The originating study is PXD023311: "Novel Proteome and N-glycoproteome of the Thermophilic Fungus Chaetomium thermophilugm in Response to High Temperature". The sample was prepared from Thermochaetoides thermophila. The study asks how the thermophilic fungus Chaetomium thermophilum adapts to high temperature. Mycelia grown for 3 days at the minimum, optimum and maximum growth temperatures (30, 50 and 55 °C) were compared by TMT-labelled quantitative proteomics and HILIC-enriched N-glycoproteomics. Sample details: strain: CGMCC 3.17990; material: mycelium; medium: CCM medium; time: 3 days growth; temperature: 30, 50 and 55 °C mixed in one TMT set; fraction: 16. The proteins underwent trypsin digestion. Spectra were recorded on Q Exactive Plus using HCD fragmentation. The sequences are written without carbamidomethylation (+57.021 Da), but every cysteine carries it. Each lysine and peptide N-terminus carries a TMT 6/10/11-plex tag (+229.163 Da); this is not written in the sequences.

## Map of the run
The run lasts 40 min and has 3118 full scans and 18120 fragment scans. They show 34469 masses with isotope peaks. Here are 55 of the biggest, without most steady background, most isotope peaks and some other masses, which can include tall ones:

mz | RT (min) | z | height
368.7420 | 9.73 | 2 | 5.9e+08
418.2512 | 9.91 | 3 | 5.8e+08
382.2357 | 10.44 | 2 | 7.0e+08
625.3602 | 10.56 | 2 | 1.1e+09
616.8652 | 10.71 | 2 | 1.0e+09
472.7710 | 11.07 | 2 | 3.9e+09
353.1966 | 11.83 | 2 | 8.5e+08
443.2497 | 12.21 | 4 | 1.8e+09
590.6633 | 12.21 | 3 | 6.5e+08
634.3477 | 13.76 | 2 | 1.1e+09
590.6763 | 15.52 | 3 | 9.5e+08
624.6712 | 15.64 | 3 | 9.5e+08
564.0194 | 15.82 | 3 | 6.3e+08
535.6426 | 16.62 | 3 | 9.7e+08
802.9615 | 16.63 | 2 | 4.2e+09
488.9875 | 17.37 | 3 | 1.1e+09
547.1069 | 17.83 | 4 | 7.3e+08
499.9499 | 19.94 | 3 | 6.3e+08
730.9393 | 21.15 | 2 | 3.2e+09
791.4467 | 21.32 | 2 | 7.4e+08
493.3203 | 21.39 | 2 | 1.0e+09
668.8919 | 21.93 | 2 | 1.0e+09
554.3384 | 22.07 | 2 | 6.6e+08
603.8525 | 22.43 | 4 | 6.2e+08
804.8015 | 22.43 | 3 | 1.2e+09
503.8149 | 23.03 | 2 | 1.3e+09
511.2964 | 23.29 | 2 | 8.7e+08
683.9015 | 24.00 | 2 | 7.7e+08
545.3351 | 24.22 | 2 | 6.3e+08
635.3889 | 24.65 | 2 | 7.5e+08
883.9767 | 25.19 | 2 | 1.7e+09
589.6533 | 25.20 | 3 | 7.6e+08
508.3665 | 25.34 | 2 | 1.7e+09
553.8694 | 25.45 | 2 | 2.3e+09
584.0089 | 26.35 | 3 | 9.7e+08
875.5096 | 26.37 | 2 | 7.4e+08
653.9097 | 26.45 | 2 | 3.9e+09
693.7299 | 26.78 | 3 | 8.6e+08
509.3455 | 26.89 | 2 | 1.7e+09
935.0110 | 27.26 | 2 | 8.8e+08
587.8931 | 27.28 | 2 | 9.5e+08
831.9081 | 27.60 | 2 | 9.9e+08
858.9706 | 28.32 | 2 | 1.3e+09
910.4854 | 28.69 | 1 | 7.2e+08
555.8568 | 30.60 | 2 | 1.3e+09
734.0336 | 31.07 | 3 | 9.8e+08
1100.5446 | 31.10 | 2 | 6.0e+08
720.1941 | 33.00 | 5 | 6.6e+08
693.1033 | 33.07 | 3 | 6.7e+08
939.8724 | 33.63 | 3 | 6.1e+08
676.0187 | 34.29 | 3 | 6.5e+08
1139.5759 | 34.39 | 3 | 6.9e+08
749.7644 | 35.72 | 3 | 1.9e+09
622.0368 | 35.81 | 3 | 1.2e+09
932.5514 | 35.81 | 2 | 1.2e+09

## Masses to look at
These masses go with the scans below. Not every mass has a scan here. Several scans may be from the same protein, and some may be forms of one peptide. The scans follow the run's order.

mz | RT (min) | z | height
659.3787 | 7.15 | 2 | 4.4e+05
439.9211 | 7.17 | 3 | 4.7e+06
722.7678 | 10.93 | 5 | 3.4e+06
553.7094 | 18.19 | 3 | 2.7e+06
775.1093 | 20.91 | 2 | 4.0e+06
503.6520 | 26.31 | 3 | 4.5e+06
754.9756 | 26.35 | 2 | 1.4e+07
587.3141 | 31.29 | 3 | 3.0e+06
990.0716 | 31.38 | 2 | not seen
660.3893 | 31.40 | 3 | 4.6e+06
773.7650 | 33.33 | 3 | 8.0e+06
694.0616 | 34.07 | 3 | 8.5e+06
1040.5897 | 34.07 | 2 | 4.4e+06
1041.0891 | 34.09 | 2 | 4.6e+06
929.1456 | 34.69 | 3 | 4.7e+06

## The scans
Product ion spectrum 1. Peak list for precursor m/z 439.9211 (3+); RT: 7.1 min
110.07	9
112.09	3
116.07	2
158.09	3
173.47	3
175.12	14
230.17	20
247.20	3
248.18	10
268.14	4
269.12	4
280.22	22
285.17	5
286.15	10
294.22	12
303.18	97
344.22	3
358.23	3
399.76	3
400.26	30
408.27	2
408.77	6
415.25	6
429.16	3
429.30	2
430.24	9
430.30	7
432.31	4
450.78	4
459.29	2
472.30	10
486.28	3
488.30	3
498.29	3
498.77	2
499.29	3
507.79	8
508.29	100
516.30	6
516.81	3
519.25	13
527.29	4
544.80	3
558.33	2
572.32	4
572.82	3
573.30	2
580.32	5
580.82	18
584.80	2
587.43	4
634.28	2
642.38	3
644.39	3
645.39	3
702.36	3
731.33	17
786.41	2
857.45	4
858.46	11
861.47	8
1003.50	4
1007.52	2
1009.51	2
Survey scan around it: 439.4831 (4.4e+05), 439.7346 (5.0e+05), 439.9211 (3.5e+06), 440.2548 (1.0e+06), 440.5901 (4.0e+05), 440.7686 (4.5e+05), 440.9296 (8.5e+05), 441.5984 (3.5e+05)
Match: KPDTDQR, secure
Protein: Uncharacterized protein (CTHT_0040850, G0SA34, Chaetomium thermophilum)
Annotated peaks: imm(R-NH3) 112.09, y1-NH3+ 158.09, y1+ 175.12, intact tag 230.17, y2-H2O+ 285.17, y2-NH3+ 286.15, b1++ 294.22, y2+ 303.18, b3++ 400.26, internal PDTD 429.16, b4++ 450.78, b5-H2O++ 499.29, b5++ 508.29, y4+ 519.25, b6++ 572.32, b1+ 587.43, y5+ 634.28, y6+ 731.33

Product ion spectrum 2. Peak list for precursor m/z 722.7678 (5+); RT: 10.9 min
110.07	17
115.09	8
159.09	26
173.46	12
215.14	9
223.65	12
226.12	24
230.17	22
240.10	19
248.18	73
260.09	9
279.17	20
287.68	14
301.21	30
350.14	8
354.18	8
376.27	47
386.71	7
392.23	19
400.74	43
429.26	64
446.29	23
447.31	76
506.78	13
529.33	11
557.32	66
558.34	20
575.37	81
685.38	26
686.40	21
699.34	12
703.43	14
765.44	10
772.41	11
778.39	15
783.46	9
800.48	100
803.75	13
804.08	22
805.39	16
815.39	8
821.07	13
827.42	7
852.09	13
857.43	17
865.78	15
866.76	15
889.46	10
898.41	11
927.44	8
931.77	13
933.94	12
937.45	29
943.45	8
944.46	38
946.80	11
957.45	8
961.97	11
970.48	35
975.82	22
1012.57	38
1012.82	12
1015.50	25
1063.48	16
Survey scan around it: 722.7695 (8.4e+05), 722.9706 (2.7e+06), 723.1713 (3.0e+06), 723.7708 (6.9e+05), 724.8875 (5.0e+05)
Match: ARAQQQSGDAWGISHDQHQQHPDPQQAK selected as M+2, probable
Protein: Uncharacterized protein (CTHT_0040850, G0SA34, Chaetomium thermophilum)
Annotated peaks: imm(H) 110.07, imm(W) 159.09, intact tag 230.17, internal SGD 260.09, b1+ 301.21, internal HPD 350.14, internal PQQ 354.18, y1+ 376.27, y5-NH3++ 392.23, y5++ 400.74, y2+ 447.31, y7++ 506.78, y3-NH3+ 558.34, y3+ 575.37, y4-NH3+ 686.40, y4+ 703.43, y5-NH3+ 783.46, y5+ 800.48, y12-NH3++ 827.42, y14++ 961.97, y7+ 1012.57

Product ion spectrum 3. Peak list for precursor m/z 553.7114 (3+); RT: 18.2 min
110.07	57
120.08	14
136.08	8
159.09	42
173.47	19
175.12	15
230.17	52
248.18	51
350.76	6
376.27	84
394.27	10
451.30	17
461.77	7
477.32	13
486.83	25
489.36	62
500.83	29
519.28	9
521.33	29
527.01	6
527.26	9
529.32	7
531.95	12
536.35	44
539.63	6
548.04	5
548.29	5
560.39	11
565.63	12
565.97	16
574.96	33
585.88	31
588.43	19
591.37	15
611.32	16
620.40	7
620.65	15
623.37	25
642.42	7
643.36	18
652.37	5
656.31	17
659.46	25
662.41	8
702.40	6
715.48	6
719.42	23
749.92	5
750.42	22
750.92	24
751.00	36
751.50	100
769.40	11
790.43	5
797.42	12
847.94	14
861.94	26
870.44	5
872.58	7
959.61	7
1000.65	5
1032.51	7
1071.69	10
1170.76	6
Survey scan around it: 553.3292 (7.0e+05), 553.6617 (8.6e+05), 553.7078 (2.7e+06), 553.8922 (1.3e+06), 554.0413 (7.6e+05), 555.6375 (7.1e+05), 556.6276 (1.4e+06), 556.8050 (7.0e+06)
Match: no confident match

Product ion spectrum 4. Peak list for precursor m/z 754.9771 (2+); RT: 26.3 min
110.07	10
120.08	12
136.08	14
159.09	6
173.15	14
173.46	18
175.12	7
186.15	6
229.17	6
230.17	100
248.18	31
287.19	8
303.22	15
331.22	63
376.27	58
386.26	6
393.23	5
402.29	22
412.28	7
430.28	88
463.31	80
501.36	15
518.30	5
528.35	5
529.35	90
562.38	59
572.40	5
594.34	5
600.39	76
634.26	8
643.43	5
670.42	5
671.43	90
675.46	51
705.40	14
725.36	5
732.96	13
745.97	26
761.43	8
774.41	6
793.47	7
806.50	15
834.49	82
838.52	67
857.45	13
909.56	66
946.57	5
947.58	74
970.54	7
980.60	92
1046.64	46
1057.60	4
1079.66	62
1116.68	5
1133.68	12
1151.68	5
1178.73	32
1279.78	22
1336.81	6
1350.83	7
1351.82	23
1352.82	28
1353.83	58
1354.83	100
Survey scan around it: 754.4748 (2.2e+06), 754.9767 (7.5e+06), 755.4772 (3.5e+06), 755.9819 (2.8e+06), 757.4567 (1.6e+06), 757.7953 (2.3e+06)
Match: TVVAAYLVSK, secure
Protein: Beta-mannosidase B (CTHT_0073870, G0SHY9, Chaetomium thermophilum)
Annotated peaks: imm(Y) 136.08, intact tag 230.17, a1+ 303.22, b1+ 331.22, y1+ 376.27, a2+ 402.29, b2-H2O+ 412.28, b2+ 430.28, y2+ 463.31, a3+ 501.36, b3+ 529.35, y3+ 562.38, a4+ 572.40, b4+ 600.39, a5+ 643.43, b5+ 671.43, y4+ 675.46, precursor-H2O++ 745.97, a6+ 806.50, b6+ 834.49, y5+ 838.52, y6+ 909.56, b7+ 947.58, y7+ 980.60, b8+ 1046.64, y8+ 1079.66, b9+ 1133.68, y9+ 1178.73

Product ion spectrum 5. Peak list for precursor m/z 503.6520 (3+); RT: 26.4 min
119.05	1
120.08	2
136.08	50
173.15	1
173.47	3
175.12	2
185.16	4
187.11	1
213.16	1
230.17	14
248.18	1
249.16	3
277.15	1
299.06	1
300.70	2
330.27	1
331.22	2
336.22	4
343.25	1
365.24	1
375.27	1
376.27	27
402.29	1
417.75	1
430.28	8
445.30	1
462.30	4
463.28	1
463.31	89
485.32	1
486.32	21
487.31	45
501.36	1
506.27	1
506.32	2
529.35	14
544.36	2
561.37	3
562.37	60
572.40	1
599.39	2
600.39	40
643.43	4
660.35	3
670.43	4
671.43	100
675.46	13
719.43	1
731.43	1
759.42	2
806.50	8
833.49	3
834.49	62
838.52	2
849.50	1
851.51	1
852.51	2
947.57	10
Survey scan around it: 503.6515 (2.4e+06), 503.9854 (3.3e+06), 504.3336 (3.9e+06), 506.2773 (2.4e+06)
The same neutral mass as scan 4, in a different charge state and at about the same time. The peaks in common include that scan's b5+, b6+, b7+, y1+, y2+, y3+, y4+ and y5+.
Match: TVVAAYLVSK, secure
Protein: Beta-mannosidase B (CTHT_0073870, G0SHY9, Chaetomium thermophilum)
Annotated peaks: imm(Y) 136.08, internal LV-CO 185.16, internal VS 187.11, internal LV 213.16, intact tag 230.17, internal YL-CO 249.16, internal YL 277.15, b1+ 331.22, y1+ 376.27, a2+ 402.29, b2+ 430.28, y2-H2O+ 445.30, y2+ 463.31, a3+ 501.36, b3+ 529.35, y3-H2O+ 544.36, y3+ 562.37, a4+ 572.40, b4+ 600.39, a5+ 643.43, b5+ 671.43, y4+ 675.46, a6+ 806.50, b6+ 834.49, y5+ 838.52, b7+ 947.57

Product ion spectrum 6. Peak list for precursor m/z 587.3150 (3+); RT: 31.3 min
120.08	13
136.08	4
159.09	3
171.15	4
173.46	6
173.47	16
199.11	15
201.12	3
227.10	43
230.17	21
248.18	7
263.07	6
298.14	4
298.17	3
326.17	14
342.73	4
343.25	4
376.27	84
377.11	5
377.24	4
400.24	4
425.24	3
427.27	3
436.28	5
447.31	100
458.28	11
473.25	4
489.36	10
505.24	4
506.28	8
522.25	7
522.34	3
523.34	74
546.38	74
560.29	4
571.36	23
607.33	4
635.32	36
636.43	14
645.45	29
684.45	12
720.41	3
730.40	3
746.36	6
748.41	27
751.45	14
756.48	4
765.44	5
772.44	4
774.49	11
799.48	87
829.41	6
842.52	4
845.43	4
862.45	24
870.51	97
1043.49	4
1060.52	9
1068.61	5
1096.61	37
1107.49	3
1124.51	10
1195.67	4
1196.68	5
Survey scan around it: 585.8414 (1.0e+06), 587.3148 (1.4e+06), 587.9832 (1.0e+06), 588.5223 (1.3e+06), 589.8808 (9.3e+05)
Match: FEELNM[Oxidation]DLFK, secure
Protein: Endoplasmic reticulum chaperone BiP (CTHT_0044200, G0S916, Chaetomium thermophilum)
Annotated peaks: imm(F) 120.08, intact tag 230.17, y1+ 376.27, internal NM[Oxidation]D 377.11, b1+ 377.24, b2+ 506.28, y2+ 523.34, a3+ 607.33, b3+ 635.32, y3+ 636.43, a4+ 720.41, b4-H2O+ 730.40, b4+ 748.41, y4+ 751.45, b5-NH3+ 845.43, b5+ 862.45, b7-CH4SO+ 1060.52, b7-NH3+ 1107.49, b7+ 1124.51

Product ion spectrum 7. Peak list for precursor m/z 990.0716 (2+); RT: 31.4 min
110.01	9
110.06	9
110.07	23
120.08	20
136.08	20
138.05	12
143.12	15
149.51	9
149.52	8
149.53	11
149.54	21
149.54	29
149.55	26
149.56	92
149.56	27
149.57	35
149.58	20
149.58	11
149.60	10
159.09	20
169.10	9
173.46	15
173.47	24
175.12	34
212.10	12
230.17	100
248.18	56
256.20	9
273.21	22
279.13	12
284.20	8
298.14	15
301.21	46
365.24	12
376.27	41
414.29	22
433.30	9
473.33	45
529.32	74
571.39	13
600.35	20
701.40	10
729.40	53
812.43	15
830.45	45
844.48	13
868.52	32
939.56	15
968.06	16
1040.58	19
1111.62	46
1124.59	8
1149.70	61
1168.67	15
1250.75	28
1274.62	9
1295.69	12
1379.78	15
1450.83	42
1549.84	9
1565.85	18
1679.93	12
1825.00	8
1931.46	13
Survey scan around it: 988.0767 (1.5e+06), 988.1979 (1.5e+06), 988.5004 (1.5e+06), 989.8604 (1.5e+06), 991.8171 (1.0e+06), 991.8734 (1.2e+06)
Match: AIDAETPLAPAELAVLR, secure
Protein: Mitochondrial fission 1 protein (CTHT_0030000, G0S8I4, Chaetomium thermophilum)
Annotated peaks: internal AP 169.10, y1+ 175.12, intact tag 230.17, a1+ 273.21, internal LAV 284.20, internal PAE 298.14, b1+ 301.21, b2+ 414.29, b3+ 529.32, y5+ 571.39, b4+ 600.35, a5+ 701.40, b5+ 729.40, b6-H2O+ 812.43, b6+ 830.45, y8+ 868.52, y9+ 939.56, b8+ 1040.58, b9+ 1111.62, y11+ 1149.70, y12+ 1250.75, y13+ 1379.78, y14+ 1450.83, y15+ 1565.85

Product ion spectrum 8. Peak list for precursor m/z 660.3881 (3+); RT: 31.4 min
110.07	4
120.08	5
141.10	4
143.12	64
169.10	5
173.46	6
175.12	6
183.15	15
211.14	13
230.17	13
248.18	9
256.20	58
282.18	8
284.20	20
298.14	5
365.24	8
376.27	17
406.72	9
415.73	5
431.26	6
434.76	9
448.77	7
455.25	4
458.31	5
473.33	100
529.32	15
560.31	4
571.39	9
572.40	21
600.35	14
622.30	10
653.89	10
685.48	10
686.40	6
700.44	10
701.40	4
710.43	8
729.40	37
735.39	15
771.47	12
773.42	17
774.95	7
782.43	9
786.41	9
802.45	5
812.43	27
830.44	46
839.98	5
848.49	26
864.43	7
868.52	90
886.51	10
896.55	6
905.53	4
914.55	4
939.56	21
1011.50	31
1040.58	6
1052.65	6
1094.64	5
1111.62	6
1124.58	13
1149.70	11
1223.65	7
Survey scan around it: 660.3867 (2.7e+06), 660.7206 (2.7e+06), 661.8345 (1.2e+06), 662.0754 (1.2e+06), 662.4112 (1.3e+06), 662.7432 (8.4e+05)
Same neutral mass as scan 7, at another charge and at about the same time. Shared peaks include that scan's b6+, b8+, b9+, y1+, y5+, y8+, y9+ and y11+.
Match: AIDAETPLAPAELAVLR, probable
Protein: Mitochondrial fission 1 protein (CTHT_0030000, G0S8I4, Chaetomium thermophilum)
Annotated peaks: y1+ 175.12, intact tag 230.17, internal PLA 282.18, internal LAV 284.20, internal PAE 298.14, y8++ 434.76, y4+ 458.31, b3+ 529.32, y5+ 571.39, b4+ 600.35, y6+ 700.44, a5+ 701.40, b5+ 729.40, y7+ 771.47, a6+ 802.45, b6-H2O+ 812.43, b6+ 830.44, y16++ 839.98, y8+ 868.52, y9+ 939.56, b8+ 1040.58, y10+ 1052.65, b9+ 1111.62, y11+ 1149.70

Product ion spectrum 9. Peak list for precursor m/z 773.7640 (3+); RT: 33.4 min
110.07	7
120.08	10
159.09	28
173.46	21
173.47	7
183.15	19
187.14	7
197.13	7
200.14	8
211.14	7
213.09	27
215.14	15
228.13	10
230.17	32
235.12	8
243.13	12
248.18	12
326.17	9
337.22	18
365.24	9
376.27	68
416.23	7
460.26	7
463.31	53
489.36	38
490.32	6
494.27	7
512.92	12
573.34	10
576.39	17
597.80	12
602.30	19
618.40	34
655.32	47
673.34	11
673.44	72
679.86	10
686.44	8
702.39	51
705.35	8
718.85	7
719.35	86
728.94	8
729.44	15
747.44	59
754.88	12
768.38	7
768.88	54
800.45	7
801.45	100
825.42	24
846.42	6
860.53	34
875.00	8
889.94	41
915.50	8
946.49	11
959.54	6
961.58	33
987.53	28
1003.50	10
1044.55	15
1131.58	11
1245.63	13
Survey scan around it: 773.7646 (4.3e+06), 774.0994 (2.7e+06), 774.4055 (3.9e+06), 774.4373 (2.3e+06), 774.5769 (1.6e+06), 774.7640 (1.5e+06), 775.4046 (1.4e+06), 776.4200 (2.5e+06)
Match: TEIEVWGSNLTLEELK, secure
Protein: Beta-mannosidase B (CTHT_0073870, G0SHY9, Chaetomium thermophilum)
Annotated peaks: imm(W) 159.09, internal LT-CO 187.14, internal LT-H2O 197.13, internal NL-CO 200.14, internal LT 215.14, internal NL 228.13, intact tag 230.17, internal EI 243.13, y1+ 376.27, b2+ 460.26, y2+ 489.36, b3+ 573.34, y3+ 618.40, b4+ 702.39, y4-H2O+ 729.44, y4+ 747.44, y12-H2O++ 800.45, b5+ 801.45, y5+ 860.53, a6+ 959.54, y6+ 961.58, b6+ 987.53, b7+ 1044.55, b8+ 1131.58, b9+ 1245.63

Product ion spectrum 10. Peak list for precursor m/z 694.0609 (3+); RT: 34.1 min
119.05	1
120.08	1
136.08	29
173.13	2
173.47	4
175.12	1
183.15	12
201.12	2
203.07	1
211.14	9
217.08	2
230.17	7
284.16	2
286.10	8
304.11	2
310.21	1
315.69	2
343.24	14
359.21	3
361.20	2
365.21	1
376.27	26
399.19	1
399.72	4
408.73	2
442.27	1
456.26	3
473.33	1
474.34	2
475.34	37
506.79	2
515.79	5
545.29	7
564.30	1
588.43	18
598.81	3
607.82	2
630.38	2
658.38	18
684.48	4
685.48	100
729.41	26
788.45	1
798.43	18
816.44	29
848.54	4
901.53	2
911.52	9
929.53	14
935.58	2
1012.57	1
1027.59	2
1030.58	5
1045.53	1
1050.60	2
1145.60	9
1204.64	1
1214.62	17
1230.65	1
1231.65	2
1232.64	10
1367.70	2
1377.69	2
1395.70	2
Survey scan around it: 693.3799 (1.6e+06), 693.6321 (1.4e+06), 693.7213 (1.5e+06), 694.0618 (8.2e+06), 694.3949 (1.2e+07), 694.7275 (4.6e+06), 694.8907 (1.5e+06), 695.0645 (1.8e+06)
Match: EWLASLTDSYPLVK, secure
Protein: Uncharacterized protein (CTHT_0002670, G0RZE4, Chaetomium thermophilum)
Annotated peaks: imm(Y) 136.08, internal SL-CO 173.13, internal PL-CO 183.15, internal SL 201.12, internal DS 203.07, internal PL 211.14, internal TD 217.08, intact tag 230.17, internal TDS-H2O 286.10, internal TDS 304.11, internal PLV 310.21, y4++ 343.24, b1+ 359.21, y1+ 376.27, y2+ 475.34, b2+ 545.29, y3+ 588.43, a3+ 630.38, b3+ 658.38, y4+ 685.48, b4+ 729.41, a5+ 788.45, b5-H2O+ 798.43, b5+ 816.44, y5+ 848.54, a6+ 901.53, b6-H2O+ 911.52, b6+ 929.53, y6+ 935.58, b7-H2O+ 1012.57, b7+ 1030.58, y7+ 1050.60, b8+ 1145.60, a9+ 1204.64, b9-H2O+ 1214.62, b9+ 1232.64, a10+ 1367.70, b10-H2O+ 1377.69, b10+ 1395.70

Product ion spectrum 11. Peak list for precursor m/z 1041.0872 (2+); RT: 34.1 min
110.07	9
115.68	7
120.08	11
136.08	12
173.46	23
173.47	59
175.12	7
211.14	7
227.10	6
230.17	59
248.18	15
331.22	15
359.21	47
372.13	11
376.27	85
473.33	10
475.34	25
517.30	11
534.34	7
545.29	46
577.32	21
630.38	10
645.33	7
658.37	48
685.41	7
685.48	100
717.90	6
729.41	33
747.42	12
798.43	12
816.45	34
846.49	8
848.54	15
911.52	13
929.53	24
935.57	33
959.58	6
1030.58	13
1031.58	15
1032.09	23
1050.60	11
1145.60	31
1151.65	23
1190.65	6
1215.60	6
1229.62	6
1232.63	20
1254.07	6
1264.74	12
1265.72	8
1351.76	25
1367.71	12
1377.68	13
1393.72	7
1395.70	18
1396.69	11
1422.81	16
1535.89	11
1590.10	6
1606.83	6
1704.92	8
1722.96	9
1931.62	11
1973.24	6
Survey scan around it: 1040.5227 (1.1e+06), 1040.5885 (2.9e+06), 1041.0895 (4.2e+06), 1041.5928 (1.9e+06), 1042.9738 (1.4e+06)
Match: EWLASLTDSYPLVK selected as M+1, secure
Protein: Uncharacterized protein (CTHT_0002670, G0RZE4, Chaetomium thermophilum)
Annotated peaks: imm(Y) 136.08, internal PL 211.14, intact tag 230.17, a1+ 331.22, b1+ 359.21, y1+ 376.27, y2+ 475.34, a2+ 517.30, b2+ 545.29, a3+ 630.38, b3+ 658.37, y4+ 685.48, b4+ 729.41, b5-H2O+ 798.43, b5+ 816.45, y5+ 848.54, b6-H2O+ 911.52, b6+ 929.53, y6+ 935.57, b7+ 1030.58, precursor-H2O++ 1031.58, precursor-NH3++ 1032.09, y7+ 1050.60, b8+ 1145.60, y8+ 1151.65, b9+ 1232.63, y9+ 1264.74, y10+ 1351.76, a10+ 1367.71, b10-H2O+ 1377.68, b10+ 1395.70, y11+ 1422.81, y12+ 1535.89, b13+ 1704.92

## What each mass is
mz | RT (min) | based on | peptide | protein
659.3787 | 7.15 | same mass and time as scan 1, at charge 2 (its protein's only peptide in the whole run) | KPDTDQR | Uncharacterized protein (G0SA34) (rests on one peptide)
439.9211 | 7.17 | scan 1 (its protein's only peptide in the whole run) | KPDTDQR | Uncharacterized protein (G0SA34) (rests on one peptide)
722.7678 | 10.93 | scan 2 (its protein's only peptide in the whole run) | ARAQQQSGDAWGISHDQHQQHPDPQQAK selected as M+2 | Uncharacterized protein (G0SA34) (rests on one peptide)
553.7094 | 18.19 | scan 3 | unlabelled | -
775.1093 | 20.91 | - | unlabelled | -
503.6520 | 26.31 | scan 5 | TVVAAYLVSK | Beta-mannosidase B (G0SHY9)
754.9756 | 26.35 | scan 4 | TVVAAYLVSK | Beta-mannosidase B (G0SHY9)
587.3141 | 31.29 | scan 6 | FEELNM[Oxidation]DLFK | Endoplasmic reticulum chaperone BiP (G0S916)
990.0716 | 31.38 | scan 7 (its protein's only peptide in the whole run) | AIDAETPLAPAELAVLR | Mitochondrial fission 1 protein (G0S8I4) (rests on one peptide)
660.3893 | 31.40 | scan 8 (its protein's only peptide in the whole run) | AIDAETPLAPAELAVLR | Mitochondrial fission 1 protein (G0S8I4) (rests on one peptide)
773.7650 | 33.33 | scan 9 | TEIEVWGSNLTLEELK | Beta-mannosidase B (G0SHY9)
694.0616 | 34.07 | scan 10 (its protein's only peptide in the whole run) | EWLASLTDSYPLVK | Uncharacterized protein (G0RZE4) (rests on one peptide)
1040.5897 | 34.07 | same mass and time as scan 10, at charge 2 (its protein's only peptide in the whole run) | EWLASLTDSYPLVK | Uncharacterized protein (G0RZE4) (rests on one peptide)
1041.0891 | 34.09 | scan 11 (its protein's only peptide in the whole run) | EWLASLTDSYPLVK selected as M+1 | Uncharacterized protein (G0RZE4) (rests on one peptide)
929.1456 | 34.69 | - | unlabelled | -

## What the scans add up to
- Scans 1 and 2: 2 peptides of Uncharacterized protein (CTHT_0040850, G0SA34, Chaetomium thermophilum). These scans cover residues 235-241 and 348-375 of its 424 residues.
- Scans 4, 5 and 9: 2 peptides of Beta-mannosidase B (CTHT_0073870, G0SHY9, Chaetomium thermophilum). These scans cover residues 688-703 and 756-765 of its 858 residues.